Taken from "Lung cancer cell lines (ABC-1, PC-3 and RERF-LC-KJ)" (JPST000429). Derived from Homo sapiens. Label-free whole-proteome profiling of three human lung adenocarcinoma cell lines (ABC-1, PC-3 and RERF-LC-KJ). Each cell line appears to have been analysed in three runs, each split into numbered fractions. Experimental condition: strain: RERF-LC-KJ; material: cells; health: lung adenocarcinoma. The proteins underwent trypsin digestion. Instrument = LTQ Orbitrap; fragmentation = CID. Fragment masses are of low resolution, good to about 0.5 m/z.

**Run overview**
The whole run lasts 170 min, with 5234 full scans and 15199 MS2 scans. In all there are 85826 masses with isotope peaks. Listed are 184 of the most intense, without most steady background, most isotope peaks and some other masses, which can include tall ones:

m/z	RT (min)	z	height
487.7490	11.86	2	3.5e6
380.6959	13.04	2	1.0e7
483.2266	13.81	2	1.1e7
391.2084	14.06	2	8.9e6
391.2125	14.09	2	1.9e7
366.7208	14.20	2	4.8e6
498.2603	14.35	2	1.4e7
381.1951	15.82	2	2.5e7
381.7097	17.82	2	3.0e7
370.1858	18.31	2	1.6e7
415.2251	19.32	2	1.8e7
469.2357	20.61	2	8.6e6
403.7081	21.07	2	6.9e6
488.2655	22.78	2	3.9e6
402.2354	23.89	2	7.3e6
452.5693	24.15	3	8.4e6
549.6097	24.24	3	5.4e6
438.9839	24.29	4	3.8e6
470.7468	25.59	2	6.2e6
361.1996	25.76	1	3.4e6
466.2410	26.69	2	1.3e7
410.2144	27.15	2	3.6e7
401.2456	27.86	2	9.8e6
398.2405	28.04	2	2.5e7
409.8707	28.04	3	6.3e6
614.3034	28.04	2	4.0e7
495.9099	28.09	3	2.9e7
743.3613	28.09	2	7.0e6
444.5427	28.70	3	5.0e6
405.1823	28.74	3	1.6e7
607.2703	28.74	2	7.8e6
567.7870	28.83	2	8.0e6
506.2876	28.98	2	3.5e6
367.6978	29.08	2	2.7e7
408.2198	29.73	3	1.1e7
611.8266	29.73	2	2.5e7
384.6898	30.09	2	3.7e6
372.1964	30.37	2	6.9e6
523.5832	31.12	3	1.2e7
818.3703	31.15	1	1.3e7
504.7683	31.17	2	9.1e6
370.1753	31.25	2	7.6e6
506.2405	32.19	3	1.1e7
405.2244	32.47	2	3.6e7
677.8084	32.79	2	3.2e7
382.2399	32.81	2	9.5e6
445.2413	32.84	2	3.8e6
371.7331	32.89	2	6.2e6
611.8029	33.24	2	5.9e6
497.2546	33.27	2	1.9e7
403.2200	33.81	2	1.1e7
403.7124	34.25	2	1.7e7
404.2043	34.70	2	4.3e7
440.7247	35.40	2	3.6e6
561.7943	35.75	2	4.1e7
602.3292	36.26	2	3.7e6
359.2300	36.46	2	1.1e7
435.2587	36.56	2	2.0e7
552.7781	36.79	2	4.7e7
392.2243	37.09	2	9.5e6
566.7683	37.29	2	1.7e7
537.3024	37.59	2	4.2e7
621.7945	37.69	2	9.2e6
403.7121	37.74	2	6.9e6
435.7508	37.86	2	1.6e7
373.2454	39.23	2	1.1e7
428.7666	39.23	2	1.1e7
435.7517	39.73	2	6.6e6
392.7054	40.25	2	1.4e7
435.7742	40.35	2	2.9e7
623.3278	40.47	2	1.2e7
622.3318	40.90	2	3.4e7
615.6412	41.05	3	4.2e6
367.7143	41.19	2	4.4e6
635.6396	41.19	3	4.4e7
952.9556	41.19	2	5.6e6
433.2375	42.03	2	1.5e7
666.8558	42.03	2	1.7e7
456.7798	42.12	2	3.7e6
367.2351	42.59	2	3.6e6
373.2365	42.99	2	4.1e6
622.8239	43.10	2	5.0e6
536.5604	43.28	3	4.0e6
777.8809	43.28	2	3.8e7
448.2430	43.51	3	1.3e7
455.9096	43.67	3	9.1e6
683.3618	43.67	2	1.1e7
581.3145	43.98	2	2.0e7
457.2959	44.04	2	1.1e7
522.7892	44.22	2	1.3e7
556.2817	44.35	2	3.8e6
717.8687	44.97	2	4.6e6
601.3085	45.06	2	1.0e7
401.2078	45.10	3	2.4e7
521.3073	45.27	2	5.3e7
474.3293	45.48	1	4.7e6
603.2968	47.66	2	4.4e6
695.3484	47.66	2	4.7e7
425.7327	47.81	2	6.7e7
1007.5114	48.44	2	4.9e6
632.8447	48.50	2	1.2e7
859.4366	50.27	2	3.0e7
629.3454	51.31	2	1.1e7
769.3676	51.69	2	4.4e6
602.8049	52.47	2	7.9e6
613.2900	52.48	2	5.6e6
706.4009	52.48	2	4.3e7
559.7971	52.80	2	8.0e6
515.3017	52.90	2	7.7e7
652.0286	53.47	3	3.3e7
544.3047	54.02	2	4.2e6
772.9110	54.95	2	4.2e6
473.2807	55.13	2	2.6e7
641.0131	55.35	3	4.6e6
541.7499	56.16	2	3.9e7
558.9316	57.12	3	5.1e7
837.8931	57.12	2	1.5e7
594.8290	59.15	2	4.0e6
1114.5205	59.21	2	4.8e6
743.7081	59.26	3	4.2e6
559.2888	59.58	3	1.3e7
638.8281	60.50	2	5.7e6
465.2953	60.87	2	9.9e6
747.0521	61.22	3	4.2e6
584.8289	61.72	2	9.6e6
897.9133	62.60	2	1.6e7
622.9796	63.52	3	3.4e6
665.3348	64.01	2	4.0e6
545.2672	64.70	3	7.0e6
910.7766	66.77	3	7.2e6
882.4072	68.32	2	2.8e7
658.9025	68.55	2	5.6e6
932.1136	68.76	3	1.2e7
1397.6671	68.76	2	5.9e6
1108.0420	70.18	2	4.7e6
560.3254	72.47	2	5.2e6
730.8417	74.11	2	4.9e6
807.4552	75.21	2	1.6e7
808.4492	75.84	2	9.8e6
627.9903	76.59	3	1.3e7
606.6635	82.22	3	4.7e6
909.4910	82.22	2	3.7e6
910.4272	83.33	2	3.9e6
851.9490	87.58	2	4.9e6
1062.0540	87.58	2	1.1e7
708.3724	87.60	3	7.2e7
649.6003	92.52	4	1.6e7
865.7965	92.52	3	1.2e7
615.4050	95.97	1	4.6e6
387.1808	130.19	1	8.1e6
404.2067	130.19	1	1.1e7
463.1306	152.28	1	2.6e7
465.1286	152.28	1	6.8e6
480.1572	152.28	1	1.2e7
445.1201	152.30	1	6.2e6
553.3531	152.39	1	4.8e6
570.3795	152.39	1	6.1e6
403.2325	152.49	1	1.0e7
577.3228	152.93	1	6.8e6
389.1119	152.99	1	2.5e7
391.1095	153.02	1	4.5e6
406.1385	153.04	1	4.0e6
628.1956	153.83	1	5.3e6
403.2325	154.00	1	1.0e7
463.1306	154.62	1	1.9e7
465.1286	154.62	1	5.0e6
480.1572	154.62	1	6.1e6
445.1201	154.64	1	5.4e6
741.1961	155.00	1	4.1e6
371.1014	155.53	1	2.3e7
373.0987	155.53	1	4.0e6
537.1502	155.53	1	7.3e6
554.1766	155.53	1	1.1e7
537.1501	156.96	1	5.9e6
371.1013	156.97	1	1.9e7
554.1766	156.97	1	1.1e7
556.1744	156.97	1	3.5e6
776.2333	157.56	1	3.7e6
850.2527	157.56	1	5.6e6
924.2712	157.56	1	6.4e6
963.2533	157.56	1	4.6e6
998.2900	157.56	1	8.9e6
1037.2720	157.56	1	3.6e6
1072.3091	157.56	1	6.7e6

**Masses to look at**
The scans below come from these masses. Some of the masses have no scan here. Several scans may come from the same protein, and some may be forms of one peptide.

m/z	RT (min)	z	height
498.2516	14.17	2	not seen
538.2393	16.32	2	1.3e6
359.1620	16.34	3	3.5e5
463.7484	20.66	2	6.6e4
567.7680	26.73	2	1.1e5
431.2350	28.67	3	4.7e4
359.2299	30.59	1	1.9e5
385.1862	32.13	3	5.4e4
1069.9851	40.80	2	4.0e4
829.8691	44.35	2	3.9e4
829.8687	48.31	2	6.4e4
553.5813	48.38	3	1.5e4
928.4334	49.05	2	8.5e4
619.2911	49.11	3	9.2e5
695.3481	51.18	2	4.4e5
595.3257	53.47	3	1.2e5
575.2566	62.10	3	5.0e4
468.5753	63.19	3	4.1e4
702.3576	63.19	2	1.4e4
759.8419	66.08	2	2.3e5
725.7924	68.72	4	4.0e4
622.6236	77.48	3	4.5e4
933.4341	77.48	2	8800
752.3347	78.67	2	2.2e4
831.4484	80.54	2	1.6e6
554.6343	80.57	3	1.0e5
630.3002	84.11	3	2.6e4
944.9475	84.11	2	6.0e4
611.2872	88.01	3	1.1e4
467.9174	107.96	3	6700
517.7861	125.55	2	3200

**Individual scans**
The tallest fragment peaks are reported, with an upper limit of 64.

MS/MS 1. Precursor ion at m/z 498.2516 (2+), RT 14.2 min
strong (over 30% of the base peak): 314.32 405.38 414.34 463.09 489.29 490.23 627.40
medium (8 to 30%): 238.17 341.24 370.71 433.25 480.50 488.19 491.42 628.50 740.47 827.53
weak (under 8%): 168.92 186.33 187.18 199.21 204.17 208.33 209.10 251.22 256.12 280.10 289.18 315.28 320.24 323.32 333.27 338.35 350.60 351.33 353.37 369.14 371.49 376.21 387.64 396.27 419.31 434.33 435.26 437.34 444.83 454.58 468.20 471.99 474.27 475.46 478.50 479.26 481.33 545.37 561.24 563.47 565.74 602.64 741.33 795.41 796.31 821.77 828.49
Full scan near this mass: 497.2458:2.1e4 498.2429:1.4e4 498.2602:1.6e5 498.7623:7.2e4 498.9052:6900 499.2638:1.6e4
Peak identities: y3 = 289.18 | y4 = 376.21 | y5 = 433.25 | y6 = 490.23 | y7 = 627.40 | y7²⁺ = 314.32 | y8 = 740.47 | y8²⁺ = 370.71 | y9 = 827.53 | y9²⁺ = 414.34 | y10²⁺ = 463.09 | b3 = 256.12 | b4 = 369.14 | b6 = 563.47 | y9-H2O²⁺ = 405.38 | b3-H2O = 238.17 | b4-H2O = 351.33 | b5-H2O = 488.19 | b6-H2O = 545.37 | a4 = 341.24 | precursor-H2O²⁺ = 489.29 | y5 isotope = 434.33 | y6 isotope = 491.42 | y7 isotope = 628.50 | y8 isotope = 741.33 | y9 isotope = 828.49
Match: APSIHGGSGGR (probable)
Protein: Keratin, type I cytoskeletal 19 (KRT19, P08727) (or a close relative)

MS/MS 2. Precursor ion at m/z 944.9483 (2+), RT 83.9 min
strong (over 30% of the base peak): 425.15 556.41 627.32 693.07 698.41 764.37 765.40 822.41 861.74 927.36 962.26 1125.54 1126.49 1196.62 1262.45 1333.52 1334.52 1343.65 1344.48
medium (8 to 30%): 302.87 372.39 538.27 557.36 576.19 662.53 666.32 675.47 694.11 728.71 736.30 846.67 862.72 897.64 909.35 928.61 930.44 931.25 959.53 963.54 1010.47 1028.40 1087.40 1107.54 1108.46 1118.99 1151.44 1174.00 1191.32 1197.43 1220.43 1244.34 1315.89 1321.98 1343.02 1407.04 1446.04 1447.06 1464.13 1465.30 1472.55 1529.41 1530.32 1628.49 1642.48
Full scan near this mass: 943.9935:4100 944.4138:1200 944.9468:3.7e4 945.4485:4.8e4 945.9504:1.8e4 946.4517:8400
Peak identities: y3 = 425.15 | y4 = 556.41 | y5 = 627.32 | y6 = 698.41 | y8 = 962.26 | y9 = 1125.54 | y10 = 1196.62 | y11 = 1343.65 | y12 = 1472.55 | y13 = 1529.41 | y14 = 1642.48 | b6 = 693.07 | b7 = 764.37 | b8 = 927.36 | b9 = 1028.40 | b11 = 1262.45 | b12 = 1333.52 | y4-H2O = 538.27 | y9-H2O = 1107.54 | y9-NH3 = 1108.46 | b6-H2O = 675.47 | b8-H2O = 909.35 | b9-H2O = 1010.47 | a7 = 736.30 | y4 isotope = 557.36 | b6 isotope = 694.11 | b7 isotope = 765.40 | y9 isotope = 1126.49 | y10 isotope = 1197.43 | b12 isotope = 1334.52 | y11 isotope = 1344.48 | y13 isotope = 1530.32
Match: VFIGEFAYTYAAMYDK (secure)
Protein: NAD(P)H dehydrogenase [quinone] 1 (NQO1, P15559)

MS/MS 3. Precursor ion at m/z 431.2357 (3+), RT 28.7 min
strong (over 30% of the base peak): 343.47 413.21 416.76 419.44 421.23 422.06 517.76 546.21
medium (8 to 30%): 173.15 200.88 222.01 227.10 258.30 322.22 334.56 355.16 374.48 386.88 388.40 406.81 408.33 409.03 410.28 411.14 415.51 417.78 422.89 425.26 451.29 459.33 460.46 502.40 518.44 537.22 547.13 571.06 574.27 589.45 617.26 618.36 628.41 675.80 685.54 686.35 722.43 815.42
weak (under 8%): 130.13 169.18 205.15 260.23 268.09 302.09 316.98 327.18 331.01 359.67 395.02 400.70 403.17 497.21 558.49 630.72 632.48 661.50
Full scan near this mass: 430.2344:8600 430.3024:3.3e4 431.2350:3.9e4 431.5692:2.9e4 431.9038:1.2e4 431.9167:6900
Peak identities: y3 = 388.40 | y4 = 459.33 | y6 = 685.54 | y6²⁺ = 343.47 | y7²⁺ = 386.88 | y9²⁺ = 517.76 | b3-H2O = 355.16 | b4-H2O = 502.40 | b2 or y2-NH3 = 258.30
Match: EKDFSPEALKK (favoured)
Protein: Eukaryotic translation initiation factor 3 subunit H (EIF3H, O15372), if the peptide is right

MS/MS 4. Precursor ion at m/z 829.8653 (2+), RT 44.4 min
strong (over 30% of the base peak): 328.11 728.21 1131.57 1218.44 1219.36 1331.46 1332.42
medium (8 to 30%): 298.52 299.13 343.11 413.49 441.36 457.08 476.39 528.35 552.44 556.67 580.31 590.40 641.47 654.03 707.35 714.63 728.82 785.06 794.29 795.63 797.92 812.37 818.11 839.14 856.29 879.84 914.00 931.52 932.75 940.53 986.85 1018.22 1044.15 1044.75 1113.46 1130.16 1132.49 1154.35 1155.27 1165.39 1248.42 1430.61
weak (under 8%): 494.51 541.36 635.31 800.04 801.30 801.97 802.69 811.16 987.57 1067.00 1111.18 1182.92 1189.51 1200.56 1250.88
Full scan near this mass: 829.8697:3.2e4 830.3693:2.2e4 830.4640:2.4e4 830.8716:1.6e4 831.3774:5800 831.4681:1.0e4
Peak identities: y5 = 641.47 | y6 = 728.21 | y7 = 856.29 | y8 = 987.57 | y9 = 1044.15 | y10 = 1131.57 | y11 = 1218.44 | y12 = 1331.46 | y13 = 1430.61 | b3 = 328.11 | b4 = 441.36 | b5 = 528.35 | b9 = 931.52 | b11 = 1165.39 | y10-H2O = 1113.46 | y11-H2O = 1200.56 | y10 isotope = 1132.49 | y11 isotope = 1219.36
Match: PMVISSGMQSM(ox)DTMK (probable) / PMVISSGMQSMDTM(ox)K (outside chance)
Too few site-determining ions to place the modification firmly.
Protein: N-acetylneuraminate-9-phosphate synthase (NANS, Q9NR45)

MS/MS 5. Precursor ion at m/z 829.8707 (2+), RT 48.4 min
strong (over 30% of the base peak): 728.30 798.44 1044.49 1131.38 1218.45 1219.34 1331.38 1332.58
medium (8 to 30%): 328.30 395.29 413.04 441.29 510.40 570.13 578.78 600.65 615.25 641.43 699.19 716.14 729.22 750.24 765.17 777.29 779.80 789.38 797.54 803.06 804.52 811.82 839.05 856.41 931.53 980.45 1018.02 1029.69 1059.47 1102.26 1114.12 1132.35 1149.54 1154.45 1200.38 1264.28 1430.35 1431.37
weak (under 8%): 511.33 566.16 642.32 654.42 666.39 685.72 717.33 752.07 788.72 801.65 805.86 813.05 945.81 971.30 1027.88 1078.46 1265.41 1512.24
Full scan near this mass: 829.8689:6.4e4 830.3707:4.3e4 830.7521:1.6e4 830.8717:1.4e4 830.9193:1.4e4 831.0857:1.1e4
Same precursor as scan 4, but 4 min later. A modification may sit on another residue here, which would move the fragments between the two sites. The peaks in common include scan 4's b9, y5, y6, y7, y9, y10, y11 and y12.
Peak identities: y3 = 395.29 | y5 = 641.43 | y6 = 728.30 | y7 = 856.41 | y9 = 1044.49 | y10 = 1131.38 | y10²⁺ = 566.16 | y11 = 1218.45 | y12 = 1331.38 | y12²⁺ = 666.39 | y13²⁺ = 716.14 | b3 = 328.30 | b4 = 441.29 | b6 = 615.25 | b9 = 931.53 | b11 = 1149.54 | b7-H2O = 654.42 | y4 or b5-H2O = 510.40 | y5 isotope = 642.32 | y6 isotope = 729.22 | y10 isotope = 1132.35 | y11 isotope = 1219.34
Match: PMVISSGMQSMDTM(ox)K (secure)
Protein: N-acetylneuraminate-9-phosphate synthase (NANS, Q9NR45)

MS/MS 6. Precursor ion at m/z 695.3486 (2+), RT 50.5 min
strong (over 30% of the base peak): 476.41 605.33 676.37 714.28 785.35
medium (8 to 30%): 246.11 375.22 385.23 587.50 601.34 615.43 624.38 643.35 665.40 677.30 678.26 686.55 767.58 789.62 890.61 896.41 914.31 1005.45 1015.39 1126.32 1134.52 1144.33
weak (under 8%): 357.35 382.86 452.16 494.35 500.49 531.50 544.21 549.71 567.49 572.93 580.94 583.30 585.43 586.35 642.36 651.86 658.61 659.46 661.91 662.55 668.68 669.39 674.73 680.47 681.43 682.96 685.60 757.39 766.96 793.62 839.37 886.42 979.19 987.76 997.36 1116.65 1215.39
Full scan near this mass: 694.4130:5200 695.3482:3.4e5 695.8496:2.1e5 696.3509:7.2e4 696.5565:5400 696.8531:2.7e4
Peak identities: y2 = 246.11 | y3 = 375.22 | y4 = 476.41 | y5 = 605.33 | y6 = 676.37 | y7 = 789.62 | y8 = 890.61 | y9 = 1005.45 | y10 = 1134.52 | y11²⁺ = 624.38 | b4 = 385.23 | b6 = 601.34 | b7 = 714.28 | b8 = 785.35 | b9 = 914.31 | b10 = 1015.39 | b11 = 1144.33 | y11-H2O²⁺ = 615.43 | b6-H2O = 583.30 | b8-H2O = 767.58 | b9-H2O = 896.41 | b10-H2O = 997.36 | a8 = 757.39 | a9 = 886.42 | precursor-H2O²⁺ = 686.55 | y6 isotope = 677.30
Match: AALEDTLAETEAR (secure)
Protein: Keratin, type I cytoskeletal 19 (KRT19, P08727) (or a close relative)

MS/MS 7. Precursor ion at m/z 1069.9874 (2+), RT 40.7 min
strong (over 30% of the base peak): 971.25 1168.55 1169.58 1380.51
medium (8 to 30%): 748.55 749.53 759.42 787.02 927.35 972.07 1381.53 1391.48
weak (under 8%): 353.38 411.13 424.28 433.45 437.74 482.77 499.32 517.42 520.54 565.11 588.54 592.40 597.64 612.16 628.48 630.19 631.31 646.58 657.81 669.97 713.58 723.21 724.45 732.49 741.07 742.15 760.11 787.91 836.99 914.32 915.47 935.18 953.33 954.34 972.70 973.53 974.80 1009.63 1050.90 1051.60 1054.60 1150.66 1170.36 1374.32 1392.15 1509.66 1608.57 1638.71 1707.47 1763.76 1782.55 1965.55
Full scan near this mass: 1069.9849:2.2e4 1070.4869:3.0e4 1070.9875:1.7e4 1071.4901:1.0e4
Peak identities: y6 = 748.55 | y10 = 1168.55 | y12 = 1380.51 | y13 = 1509.66 | y16 = 1782.55 | y17²⁺ = 927.35 | b7 = 630.19 | b8 = 759.42 | b10 = 971.25 | b14 = 1391.48 | b7-H2O = 612.16 | b8-H2O = 741.07 | b10-H2O = 953.33 | b10-NH3 = 954.34 | y6 isotope = 749.53 | b10 isotope = 972.07 | y10 isotope = 1169.58 | y12 isotope = 1381.53
Match: AITAGSEEPDPPPEPMSEER (secure)
Protein: Hsp70-binding protein 1 (HSPBP1, Q9NZL4)

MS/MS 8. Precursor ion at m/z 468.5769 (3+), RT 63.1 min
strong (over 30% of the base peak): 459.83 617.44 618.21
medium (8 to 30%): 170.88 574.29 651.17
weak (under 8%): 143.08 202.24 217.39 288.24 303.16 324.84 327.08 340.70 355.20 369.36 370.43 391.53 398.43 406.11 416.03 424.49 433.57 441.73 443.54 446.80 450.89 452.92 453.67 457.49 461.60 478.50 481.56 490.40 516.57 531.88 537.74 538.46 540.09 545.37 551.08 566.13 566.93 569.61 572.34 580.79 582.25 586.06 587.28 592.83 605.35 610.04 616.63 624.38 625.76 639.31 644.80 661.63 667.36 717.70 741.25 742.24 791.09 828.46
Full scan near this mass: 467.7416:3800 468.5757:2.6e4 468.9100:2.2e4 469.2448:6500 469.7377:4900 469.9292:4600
Peak identities: y10²⁺ = 531.88 | y12²⁺ = 617.44 | b2 = 170.88 | y6-NH3 = 574.29
Match: AVNGETLKTGGDNK (probable)
Protein: Centrosomal protein of 170 kDa (CEP170, Q5SW79)

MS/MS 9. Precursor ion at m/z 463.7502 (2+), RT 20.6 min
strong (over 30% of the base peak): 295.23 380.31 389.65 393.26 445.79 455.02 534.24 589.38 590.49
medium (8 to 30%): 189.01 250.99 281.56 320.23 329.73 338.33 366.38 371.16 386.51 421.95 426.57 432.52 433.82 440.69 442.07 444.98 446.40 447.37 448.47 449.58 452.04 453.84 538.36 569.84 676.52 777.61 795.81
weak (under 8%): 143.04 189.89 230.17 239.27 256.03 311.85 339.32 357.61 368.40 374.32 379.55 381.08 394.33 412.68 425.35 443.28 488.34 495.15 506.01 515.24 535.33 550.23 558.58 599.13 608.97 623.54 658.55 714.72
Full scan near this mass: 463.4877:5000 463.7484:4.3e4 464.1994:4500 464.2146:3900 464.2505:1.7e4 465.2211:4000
Peak identities: y2 = 250.99 | y3 = 338.33 | y5 = 534.24 | b3 = 393.26 | b5 = 589.38 | b5²⁺ = 295.23 | b6 = 676.52 | b7 = 777.61 | y3-H2O = 320.23 | b2-NH3 = 239.27 | b6-H2O = 658.55 | precursor-H2O²⁺ = 455.02 | b3 isotope = 394.33 | y5 isotope = 535.33 | b5 isotope = 590.49
Match: RVHPVSTM (probable)
Protein: L-lactate dehydrogenase A chain (LDHA, P00338) (or a close relative)

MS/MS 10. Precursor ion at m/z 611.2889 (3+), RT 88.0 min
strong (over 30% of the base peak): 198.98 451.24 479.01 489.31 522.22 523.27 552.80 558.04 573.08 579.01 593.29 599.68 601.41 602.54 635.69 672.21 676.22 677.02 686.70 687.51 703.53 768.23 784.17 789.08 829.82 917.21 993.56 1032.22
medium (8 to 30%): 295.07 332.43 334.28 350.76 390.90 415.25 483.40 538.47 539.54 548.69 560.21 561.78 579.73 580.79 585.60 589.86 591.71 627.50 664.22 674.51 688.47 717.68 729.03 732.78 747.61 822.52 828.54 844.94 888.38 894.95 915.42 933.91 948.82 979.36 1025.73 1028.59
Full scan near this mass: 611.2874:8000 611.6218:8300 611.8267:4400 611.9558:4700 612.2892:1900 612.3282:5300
Peak identities: y10 = 829.82 | b19²⁺ = 686.70 | b22²⁺ or y22-H2O²⁺ = 828.54
Match: RGGGGGDAGGSGDAGGAGGRAGR via the M+2 peak (outside chance)
Protein: Transcriptional repressor scratch 2 (SCRT2, Q9NQ03), if the peptide is right

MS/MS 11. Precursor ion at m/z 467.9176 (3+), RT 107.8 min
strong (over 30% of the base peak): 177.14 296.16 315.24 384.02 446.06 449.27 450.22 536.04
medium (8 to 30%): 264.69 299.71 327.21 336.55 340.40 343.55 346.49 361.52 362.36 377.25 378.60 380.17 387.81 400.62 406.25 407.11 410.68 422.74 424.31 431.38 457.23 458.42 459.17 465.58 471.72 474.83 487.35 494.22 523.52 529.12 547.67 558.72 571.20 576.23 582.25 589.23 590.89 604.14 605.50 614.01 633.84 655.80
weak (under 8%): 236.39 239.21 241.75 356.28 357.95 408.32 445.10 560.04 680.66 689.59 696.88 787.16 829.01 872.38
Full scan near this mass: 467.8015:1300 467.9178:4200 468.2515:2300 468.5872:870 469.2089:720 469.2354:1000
Peak identities: b9²⁺ = 536.04 | y4-H2O = 445.10 | b5²⁺ or y5²⁺ = 296.16 | y7²⁺ or b7²⁺ = 406.25 | y10²⁺ or b10²⁺ = 571.20
Match: LFSSRYGKMANK (outside chance) / ALDKLDGTEINGR (outside chance)
More than one sequence is compatible with the scan.
Protein: RANBP2-like and GRIP domain-containing protein 5/6 (RGPD5, Q99666) (or a close relative), if the peptide is right

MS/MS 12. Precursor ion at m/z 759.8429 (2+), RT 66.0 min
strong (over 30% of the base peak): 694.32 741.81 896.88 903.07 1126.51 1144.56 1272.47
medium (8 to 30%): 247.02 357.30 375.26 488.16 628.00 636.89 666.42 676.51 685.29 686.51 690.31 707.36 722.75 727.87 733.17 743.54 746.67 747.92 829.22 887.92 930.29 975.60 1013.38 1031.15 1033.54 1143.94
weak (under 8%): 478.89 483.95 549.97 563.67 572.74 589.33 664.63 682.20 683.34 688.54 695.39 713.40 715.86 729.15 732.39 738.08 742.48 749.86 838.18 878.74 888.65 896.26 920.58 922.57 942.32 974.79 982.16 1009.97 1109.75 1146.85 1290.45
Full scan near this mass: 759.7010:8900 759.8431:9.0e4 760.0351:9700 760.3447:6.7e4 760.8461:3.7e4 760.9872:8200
Peak identities: y2 = 247.02 | y3 = 375.26 | y4 = 488.16 | y5 = 589.33 | y6 = 690.31 | b5 = 666.42 | b6 = 829.22 | b7 = 930.29 | b8 = 1031.15 | b9 = 1144.56 | b10 = 1272.47 | b10²⁺ = 636.89 | b11²⁺ = 694.32 | b8-H2O = 1013.38 | b9-H2O = 1126.51
Match: DYSHYYTTIQDL (secure)
Protein: Keratin, type I cytoskeletal 19 (KRT19, P08727) (or a close relative)

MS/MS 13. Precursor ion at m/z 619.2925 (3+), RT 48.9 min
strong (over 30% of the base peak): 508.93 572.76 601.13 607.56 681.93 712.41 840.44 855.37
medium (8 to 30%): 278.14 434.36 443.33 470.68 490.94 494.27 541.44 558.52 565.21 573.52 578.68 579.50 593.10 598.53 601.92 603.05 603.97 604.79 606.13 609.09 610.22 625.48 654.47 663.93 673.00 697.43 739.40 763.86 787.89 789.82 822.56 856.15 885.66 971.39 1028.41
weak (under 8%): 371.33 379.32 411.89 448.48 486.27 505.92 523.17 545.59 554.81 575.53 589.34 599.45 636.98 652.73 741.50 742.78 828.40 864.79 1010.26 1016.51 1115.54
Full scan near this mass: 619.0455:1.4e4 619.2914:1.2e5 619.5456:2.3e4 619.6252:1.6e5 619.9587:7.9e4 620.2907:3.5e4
Peak identities: y2 = 278.14 | y3 = 379.32 | y4 = 494.27 | y5 = 625.48 | y6 = 712.41 | y7 = 840.44 | y8 = 971.39 | y8²⁺ = 486.27 | y9 = 1028.41 | y10 = 1115.54 | y10²⁺ = 558.52 | b5 = 541.44 | b6 = 654.47 | b7 = 741.50 | b7²⁺ = 371.33 | b8 = 828.40 | b9 = 885.66 | b9²⁺ = 443.33 | b10 = 1016.51 | b10²⁺ = 508.93 | b11²⁺ = 572.76 | b13²⁺ = 681.93 | b14²⁺ = 739.40 | b15²⁺ = 789.82 | b16²⁺ = 855.37 | y9-H2O²⁺ = 505.92 | b9-H2O²⁺ = 434.36 | b12-H2O²⁺ = 607.56 | b13-H2O²⁺ = 673.00
Match: GRPMVISSGMQSMDTMK (secure)
Protein: N-acetylneuraminate-9-phosphate synthase (NANS, Q9NR45)

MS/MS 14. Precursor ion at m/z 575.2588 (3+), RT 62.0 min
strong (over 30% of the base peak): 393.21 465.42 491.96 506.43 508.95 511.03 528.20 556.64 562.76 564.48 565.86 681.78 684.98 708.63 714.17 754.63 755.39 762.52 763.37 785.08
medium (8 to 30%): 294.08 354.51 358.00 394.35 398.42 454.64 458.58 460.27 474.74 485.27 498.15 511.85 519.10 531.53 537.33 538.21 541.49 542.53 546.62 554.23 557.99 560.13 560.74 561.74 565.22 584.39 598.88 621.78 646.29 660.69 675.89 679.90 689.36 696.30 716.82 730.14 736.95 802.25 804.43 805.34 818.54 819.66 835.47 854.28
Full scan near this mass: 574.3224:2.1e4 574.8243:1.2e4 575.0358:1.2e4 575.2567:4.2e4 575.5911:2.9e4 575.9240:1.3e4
Peak identities: b8²⁺ = 460.27 | b9²⁺ = 508.95 | b13²⁺ = 754.63
Match: DFNDPSQDPDFTQVV (outside chance)
Protein: Cytoplasmic aconitate hydratase (ACO1, P21399), if the peptide is right

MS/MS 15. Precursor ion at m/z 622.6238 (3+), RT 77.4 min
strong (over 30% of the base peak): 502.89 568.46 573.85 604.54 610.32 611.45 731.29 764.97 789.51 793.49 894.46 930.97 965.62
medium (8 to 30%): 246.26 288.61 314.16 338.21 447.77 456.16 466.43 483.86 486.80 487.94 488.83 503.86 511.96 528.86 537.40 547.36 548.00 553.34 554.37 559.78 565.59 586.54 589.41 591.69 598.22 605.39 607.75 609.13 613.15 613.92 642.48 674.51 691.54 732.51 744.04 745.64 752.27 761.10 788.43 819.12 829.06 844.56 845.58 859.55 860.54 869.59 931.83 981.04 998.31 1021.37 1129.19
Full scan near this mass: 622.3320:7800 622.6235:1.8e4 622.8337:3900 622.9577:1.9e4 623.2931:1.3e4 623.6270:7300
Peak identities: y2 = 338.21 | y5 = 731.29 | y6 = 844.56 | y7²⁺ = 486.80 | y8²⁺ = 537.40 | y11²⁺ = 752.27 | b6 = 793.49 | b7 = 894.46 | b7²⁺ = 447.77 | b8²⁺ = 511.96 | b9²⁺ = 568.46 | b11²⁺ = 691.54 | b12²⁺ = 764.97 | b5-H2O = 589.41 | b8-H2O²⁺ = 502.89
Match: SFKDEWTQLDMFYR (secure)
Protein: L-aminoadipate-semialdehyde dehydrogenase-phosphopantetheinyl transferase (AASDHPPT, Q9NRN7)

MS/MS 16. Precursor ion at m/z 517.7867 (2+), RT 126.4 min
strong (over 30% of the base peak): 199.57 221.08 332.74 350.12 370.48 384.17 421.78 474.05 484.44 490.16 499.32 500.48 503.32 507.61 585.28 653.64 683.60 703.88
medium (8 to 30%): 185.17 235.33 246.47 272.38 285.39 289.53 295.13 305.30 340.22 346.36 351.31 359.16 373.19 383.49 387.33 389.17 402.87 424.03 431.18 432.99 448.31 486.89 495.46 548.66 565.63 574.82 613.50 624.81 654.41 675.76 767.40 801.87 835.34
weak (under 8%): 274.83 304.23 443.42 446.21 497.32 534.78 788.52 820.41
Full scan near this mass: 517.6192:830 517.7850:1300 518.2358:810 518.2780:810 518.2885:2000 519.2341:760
Peak identities: nothing assigned
Match: no confident match

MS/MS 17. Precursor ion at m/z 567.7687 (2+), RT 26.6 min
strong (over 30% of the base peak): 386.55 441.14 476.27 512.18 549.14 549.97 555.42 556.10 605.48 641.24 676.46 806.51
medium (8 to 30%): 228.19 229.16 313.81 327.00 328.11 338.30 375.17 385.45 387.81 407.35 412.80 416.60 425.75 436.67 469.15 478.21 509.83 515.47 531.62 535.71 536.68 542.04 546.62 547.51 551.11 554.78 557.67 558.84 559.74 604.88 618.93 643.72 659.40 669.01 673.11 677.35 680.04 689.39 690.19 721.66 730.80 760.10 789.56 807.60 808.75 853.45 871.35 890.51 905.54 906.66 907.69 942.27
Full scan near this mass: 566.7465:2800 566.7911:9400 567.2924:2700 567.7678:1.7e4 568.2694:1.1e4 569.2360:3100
Against scan 6, the neutral mass is about 255.16 Da lighter. The peaks in common include that scan's y3, y4, y5, y6, y7 and y8.
Peak identities: y3 = 375.17 | y4 = 476.27 | y5 = 605.48 | y6 = 676.46 | y7 = 789.56 | y8 = 890.51 | b3-H2O = 328.11 | b4-H2O = 441.14 | b6-H2O = 641.24 | b8-H2O = 871.35 | b6 or y6-NH3 = 659.40 | y6 isotope = 677.35
Match: EDTLAETEAR (secure)
Protein: Keratin, type I cytoskeletal 19 (KRT19, P08727) (or a close relative)

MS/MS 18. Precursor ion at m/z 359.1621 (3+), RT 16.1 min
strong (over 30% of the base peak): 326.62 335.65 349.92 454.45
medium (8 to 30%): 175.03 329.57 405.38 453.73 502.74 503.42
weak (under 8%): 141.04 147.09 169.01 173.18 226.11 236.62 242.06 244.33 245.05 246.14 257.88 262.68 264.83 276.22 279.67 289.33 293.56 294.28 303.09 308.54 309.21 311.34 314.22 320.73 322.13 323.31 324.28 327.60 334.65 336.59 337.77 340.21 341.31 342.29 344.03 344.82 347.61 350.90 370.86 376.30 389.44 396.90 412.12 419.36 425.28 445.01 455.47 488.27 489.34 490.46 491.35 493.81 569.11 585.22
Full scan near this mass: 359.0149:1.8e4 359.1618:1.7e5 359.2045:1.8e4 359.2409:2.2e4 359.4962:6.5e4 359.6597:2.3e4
Peak identities: y1 = 175.03 | y9²⁺ = 454.45 | y10²⁺ = 502.74 | y10³⁺ = 335.65 | b2 = 169.01 | y9-H3PO4²⁺ = 405.38 | y10-H3PO4²⁺ = 453.73 | y10-H2O³⁺ = 329.57 | b5-H3PO4 = 488.27 | precursor-H3PO4³⁺ = 326.62
Match: APS(ph)IHGGSGGR (secure)
Protein: Keratin, type I cytoskeletal 19 (KRT19, P08727) (or a close relative)

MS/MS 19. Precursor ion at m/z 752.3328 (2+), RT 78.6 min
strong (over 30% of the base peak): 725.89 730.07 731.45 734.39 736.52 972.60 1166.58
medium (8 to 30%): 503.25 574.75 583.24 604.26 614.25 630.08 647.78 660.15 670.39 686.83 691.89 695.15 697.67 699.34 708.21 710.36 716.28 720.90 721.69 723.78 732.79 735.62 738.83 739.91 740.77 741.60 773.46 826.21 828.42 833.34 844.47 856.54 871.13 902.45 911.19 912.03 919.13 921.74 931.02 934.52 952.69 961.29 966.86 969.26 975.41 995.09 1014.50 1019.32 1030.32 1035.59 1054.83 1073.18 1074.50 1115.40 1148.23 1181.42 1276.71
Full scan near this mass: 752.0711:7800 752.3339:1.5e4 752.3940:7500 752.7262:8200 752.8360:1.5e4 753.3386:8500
Peak identities: y5 = 731.45 | y6 = 844.47 | y7 = 972.60 | b6 = 773.46 | b9 = 1166.58
Match: DEWTQLDMFYR (secure)
Protein: L-aminoadipate-semialdehyde dehydrogenase-phosphopantetheinyl transferase (AASDHPPT, Q9NRN7)

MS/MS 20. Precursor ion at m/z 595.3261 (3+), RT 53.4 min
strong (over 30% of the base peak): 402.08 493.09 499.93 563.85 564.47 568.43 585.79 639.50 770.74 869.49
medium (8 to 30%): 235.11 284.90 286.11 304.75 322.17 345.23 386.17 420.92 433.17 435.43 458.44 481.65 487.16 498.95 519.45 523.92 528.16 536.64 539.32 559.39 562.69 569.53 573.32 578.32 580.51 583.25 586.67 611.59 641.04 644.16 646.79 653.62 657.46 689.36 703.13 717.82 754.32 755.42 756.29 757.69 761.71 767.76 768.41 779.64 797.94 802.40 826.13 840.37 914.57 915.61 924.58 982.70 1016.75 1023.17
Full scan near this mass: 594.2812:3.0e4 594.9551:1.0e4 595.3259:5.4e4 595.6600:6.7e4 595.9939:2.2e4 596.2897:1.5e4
Peak identities: nothing assigned
Match: not identified

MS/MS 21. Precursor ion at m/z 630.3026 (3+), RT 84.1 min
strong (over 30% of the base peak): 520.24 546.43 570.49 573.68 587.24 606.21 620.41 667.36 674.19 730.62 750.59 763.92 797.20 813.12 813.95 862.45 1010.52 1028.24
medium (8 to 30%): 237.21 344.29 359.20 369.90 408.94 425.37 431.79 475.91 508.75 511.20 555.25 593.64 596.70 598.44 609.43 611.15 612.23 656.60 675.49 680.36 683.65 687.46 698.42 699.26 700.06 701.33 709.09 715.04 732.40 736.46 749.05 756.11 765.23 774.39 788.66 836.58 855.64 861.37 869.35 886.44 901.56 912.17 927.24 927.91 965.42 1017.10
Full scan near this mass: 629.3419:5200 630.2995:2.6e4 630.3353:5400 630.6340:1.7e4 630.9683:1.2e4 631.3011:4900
Peak identities: y7 = 861.37 | y10²⁺ = 598.44 | y13²⁺ = 765.23 | b8 = 927.24 | b9 = 1028.24 | b12²⁺ = 667.36 | b14²⁺ = 813.95 | b10-H2O²⁺ = 587.24
Match: VFIGEFAYTYAAMYDK (secure)
Protein: NAD(P)H dehydrogenase [quinone] 1 (NQO1, P15559)

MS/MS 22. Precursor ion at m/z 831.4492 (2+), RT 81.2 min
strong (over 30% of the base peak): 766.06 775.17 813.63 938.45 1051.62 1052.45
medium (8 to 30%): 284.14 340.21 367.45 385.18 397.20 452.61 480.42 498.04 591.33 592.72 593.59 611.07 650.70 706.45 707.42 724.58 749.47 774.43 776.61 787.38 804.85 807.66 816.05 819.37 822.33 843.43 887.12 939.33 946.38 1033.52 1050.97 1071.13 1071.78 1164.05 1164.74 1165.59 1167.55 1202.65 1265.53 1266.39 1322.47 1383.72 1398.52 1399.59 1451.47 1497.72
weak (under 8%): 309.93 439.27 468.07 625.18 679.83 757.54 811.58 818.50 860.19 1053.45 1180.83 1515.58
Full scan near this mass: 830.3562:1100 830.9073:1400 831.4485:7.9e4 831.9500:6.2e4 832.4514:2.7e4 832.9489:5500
Peak identities: y5 = 591.33 | y6 = 706.45 | y8 = 938.45 | y9 = 1051.62 | y10 = 1164.74 | y11 = 1265.53 | y14²⁺ = 775.17 | b3 = 340.21 | b4 = 397.20 | b5 = 498.04 | b7 = 724.58 | b11 = 1202.65 | b14 = 1515.58 | y7-H2O = 819.37 | y9-H2O = 1033.52 | y14-H2O²⁺ = 766.06 | b5-H2O = 480.42 | b14-H2O = 1497.72 | precursor-H2O²⁺ = 822.33 | y6 isotope = 707.42 | y8 isotope = 939.33 | y9 isotope = 1052.45 | y11 isotope = 1266.39
Match: IPEGTILTMDMLTVK (secure)
Protein: N-acetylneuraminate-9-phosphate synthase (NANS, Q9NR45)

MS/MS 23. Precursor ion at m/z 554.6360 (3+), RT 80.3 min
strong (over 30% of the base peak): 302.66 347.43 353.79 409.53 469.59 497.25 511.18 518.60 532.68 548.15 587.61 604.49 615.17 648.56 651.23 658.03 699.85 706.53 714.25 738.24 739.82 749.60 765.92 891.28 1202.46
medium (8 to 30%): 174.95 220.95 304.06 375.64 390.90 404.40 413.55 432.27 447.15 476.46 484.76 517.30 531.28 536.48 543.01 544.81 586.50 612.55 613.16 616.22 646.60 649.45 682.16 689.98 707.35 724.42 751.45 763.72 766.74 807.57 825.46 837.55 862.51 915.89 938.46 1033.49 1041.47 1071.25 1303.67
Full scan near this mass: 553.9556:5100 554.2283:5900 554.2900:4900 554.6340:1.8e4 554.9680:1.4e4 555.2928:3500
Same neutral mass as scan 22, at another charge. The peaks in common include scan 22's b7, y6 and y8.
Peak identities: y3 = 347.43 | y6 = 706.53 | y7 = 837.55 | y8 = 938.46 | b7 = 724.42 | b8 = 825.46 | b8²⁺ = 413.55 | b10²⁺ = 536.48 | b8-H2O = 807.57 | b8-H2O²⁺ = 404.40 | b14-H2O²⁺ = 749.60 | b7-H2O²⁺ or y6²⁺ = 353.79 | y6 isotope = 707.35
Match: IPEGTILTMDMLTVK (probable)
Protein: N-acetylneuraminate-9-phosphate synthase (NANS, Q9NR45)

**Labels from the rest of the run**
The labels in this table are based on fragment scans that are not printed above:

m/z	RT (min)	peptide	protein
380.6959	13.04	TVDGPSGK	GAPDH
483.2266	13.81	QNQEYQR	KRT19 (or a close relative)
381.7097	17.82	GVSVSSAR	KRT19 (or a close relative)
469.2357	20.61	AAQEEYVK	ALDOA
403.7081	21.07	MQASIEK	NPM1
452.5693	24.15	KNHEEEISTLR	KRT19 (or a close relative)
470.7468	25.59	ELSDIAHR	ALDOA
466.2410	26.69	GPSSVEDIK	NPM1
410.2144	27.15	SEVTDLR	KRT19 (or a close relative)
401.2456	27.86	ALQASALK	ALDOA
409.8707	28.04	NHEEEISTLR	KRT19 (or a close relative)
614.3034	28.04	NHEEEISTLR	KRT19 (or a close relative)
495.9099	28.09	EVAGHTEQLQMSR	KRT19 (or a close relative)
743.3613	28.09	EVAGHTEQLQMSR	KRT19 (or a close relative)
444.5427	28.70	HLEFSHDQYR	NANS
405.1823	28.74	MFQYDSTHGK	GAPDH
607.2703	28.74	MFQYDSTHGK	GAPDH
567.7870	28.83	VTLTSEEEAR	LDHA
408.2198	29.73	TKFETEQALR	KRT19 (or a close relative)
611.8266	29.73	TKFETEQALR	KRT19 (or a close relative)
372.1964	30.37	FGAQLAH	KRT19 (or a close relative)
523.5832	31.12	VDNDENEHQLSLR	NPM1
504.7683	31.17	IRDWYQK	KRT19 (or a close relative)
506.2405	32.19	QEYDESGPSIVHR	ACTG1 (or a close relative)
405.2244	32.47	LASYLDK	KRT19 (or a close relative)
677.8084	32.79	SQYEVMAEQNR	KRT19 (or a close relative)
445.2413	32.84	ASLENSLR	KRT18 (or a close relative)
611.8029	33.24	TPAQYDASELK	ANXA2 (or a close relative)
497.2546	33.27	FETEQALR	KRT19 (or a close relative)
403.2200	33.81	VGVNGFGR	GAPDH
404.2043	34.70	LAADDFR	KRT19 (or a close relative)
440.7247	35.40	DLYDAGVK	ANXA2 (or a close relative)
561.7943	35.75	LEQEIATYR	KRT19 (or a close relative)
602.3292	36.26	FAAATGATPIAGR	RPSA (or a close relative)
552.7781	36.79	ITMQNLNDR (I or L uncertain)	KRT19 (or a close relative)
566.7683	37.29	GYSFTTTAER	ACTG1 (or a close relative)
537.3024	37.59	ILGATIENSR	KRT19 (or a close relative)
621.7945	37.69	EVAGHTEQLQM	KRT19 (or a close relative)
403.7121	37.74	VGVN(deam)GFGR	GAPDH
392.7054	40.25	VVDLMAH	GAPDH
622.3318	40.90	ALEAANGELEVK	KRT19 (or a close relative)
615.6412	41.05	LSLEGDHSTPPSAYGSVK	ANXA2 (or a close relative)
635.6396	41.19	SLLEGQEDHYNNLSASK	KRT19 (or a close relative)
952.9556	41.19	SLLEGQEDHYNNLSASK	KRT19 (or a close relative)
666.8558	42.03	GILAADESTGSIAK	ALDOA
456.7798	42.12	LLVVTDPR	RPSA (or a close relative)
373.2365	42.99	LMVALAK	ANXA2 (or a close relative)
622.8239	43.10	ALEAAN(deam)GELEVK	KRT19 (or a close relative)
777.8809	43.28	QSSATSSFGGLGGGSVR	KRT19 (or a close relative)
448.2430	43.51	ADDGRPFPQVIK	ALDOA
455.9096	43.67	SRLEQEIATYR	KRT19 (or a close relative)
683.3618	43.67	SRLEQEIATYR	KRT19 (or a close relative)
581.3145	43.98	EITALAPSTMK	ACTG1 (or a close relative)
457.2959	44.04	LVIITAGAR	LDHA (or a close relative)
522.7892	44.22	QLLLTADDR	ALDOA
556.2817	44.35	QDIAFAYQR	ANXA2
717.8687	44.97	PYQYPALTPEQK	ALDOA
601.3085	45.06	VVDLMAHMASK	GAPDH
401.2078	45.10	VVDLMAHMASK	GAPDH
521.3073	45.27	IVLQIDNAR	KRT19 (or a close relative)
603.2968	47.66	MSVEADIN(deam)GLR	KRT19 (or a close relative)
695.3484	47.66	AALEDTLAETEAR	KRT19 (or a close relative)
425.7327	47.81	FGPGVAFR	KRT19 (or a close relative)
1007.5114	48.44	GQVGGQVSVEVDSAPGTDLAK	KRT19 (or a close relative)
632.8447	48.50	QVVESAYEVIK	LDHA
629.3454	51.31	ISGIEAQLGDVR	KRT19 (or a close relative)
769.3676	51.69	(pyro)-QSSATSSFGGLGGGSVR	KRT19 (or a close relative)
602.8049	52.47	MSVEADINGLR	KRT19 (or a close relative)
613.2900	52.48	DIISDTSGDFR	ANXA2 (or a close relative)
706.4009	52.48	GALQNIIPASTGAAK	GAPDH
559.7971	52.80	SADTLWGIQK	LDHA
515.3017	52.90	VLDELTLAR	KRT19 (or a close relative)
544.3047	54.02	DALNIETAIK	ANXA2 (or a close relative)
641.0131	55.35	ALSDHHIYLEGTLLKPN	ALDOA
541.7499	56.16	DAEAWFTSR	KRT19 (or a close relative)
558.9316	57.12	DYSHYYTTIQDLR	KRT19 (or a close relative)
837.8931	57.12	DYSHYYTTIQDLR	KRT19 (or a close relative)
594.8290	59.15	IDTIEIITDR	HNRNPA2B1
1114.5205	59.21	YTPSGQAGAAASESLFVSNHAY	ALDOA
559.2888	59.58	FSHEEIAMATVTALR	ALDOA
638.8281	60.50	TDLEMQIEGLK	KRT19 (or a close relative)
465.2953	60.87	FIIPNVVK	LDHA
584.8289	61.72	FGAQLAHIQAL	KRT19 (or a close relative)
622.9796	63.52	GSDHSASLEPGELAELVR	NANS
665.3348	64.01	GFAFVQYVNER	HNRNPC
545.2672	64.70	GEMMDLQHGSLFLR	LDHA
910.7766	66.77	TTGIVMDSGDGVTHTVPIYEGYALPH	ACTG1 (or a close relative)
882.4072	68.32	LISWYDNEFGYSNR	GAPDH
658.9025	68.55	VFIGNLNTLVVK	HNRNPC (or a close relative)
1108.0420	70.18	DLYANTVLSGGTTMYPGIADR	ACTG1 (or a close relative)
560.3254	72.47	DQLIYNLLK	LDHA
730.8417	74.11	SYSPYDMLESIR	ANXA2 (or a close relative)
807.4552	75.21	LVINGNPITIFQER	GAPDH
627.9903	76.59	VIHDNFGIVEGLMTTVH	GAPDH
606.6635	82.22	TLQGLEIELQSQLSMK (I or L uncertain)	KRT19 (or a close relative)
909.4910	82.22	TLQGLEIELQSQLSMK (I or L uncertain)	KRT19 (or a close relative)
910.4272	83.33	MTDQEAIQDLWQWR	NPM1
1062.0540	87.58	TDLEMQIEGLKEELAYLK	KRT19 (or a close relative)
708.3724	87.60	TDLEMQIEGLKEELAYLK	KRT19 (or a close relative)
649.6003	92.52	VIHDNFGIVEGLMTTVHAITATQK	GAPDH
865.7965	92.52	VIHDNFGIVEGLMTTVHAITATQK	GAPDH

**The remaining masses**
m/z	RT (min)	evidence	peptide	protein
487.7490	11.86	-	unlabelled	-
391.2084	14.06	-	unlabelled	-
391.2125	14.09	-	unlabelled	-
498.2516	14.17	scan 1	APSIHGGSGGR	KRT19 (or a close relative)
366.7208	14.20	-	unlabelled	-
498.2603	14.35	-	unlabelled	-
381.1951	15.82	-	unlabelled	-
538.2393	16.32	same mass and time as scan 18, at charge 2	APS(ph)IHGGSGGR	KRT19 (or a close relative)
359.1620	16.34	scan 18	APS(ph)IHGGSGGR	KRT19 (or a close relative)
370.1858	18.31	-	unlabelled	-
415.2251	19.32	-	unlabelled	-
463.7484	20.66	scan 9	RVHPVSTM	LDHA (or a close relative)
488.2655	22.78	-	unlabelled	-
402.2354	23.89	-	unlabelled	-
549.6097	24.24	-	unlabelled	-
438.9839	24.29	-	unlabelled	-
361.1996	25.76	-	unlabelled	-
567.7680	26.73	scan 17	EDTLAETEAR	KRT19 (or a close relative)
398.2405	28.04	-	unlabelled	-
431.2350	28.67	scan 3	EKDFSPEALKK (uncertain)	EIF3H, if the peptide is right
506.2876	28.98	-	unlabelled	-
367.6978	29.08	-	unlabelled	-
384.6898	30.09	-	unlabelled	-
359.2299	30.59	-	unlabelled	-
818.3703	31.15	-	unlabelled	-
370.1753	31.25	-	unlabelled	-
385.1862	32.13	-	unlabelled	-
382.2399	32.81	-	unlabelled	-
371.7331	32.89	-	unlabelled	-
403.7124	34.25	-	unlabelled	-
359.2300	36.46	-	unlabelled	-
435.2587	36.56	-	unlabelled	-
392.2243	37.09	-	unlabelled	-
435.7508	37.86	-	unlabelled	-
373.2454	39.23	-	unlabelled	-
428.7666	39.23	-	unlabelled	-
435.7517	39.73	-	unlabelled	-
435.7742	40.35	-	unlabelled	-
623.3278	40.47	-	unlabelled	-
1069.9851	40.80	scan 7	AITAGSEEPDPPPEPMSEER	HSPBP1
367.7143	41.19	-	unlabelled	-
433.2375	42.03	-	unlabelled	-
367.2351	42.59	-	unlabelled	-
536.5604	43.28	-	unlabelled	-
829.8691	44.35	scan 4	PMVISSGMQSM(ox)DTMK (site uncertain)	NANS
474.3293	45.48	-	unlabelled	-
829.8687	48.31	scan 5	PMVISSGMQSMDTM(ox)K	NANS
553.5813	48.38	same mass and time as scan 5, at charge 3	PMVISSGMQSMDTM(ox)K	NANS
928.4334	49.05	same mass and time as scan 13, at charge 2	GRPMVISSGMQSMDTMK	NANS
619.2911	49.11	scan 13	GRPMVISSGMQSMDTMK	NANS
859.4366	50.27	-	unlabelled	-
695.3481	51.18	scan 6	AALEDTLAETEAR	KRT19 (or a close relative)
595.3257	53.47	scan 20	unlabelled	-
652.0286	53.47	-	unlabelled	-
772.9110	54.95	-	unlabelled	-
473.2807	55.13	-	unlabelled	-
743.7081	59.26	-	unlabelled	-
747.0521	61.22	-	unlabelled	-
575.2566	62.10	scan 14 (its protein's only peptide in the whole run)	DFNDPSQDPDFTQVV (only a guess)	ACO1, if the peptide is right (rests on one peptide)
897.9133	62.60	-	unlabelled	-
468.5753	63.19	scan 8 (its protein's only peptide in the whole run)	AVNGETLKTGGDNK	CEP170 (rests on one peptide)
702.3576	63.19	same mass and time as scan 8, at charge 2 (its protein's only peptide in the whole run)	AVNGETLKTGGDNK	CEP170 (rests on one peptide)
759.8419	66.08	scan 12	DYSHYYTTIQDL	KRT19 (or a close relative)
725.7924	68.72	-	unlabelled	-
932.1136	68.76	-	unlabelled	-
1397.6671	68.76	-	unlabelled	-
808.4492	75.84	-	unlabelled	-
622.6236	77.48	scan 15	SFKDEWTQLDMFYR	AASDHPPT
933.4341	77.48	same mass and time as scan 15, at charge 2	SFKDEWTQLDMFYR	AASDHPPT
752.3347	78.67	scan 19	DEWTQLDMFYR	AASDHPPT
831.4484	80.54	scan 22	IPEGTILTMDMLTVK	NANS
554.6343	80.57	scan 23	IPEGTILTMDMLTVK	NANS
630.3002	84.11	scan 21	VFIGEFAYTYAAMYDK	NQO1
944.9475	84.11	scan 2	VFIGEFAYTYAAMYDK	NQO1
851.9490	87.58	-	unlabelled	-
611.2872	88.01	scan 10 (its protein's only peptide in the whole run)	RGGGGGDAGGSGDAGGAGGRAGR via the M+2 peak (only a guess)	SCRT2, if the peptide is right (rests on one peptide)
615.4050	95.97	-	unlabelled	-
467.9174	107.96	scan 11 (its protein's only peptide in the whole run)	LFSSRYGKMANK (only a guess)	RGPD5 (or a close relative), if the peptide is right (rests on one peptide)
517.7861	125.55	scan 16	unlabelled	-
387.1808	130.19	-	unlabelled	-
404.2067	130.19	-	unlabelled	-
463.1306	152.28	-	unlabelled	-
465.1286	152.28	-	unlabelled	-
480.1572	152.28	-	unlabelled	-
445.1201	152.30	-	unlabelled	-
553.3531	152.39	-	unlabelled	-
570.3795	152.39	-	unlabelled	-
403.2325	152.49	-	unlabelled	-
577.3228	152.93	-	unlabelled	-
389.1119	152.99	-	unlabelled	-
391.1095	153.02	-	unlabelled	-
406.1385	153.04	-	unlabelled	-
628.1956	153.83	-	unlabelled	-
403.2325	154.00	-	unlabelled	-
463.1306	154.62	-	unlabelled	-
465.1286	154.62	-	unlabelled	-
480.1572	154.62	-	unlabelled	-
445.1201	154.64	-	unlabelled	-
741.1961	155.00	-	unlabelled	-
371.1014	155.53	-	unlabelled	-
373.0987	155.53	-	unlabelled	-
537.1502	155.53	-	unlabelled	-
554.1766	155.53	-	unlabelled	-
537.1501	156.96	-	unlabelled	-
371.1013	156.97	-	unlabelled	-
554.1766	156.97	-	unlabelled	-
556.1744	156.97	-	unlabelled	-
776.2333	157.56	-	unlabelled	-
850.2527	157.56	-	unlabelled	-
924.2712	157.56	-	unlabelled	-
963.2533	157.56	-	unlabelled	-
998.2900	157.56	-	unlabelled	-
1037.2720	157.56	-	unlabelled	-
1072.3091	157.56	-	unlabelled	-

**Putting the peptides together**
- Scans 1, 6, 12, 17 and 18: 4 peptides of Keratin, type I cytoskeletal 19 (KRT19, P08727). These scans cover residues 33-43, 126-137 and 318-330 of its 400 residues.
- Scans 4, 5, 13, 22 and 23: 3 peptides of N-acetylneuraminate-9-phosphate synthase (NANS, Q9NR45). These scans cover residues 150-166 and 301-315 of its 359 residues.
- Scans 15 and 19: 2 peptides of L-aminoadipate-semialdehyde dehydrogenase-phosphopantetheinyl transferase (AASDHPPT, Q9NRN7). These scans cover residues 162-175 of its 309 residues.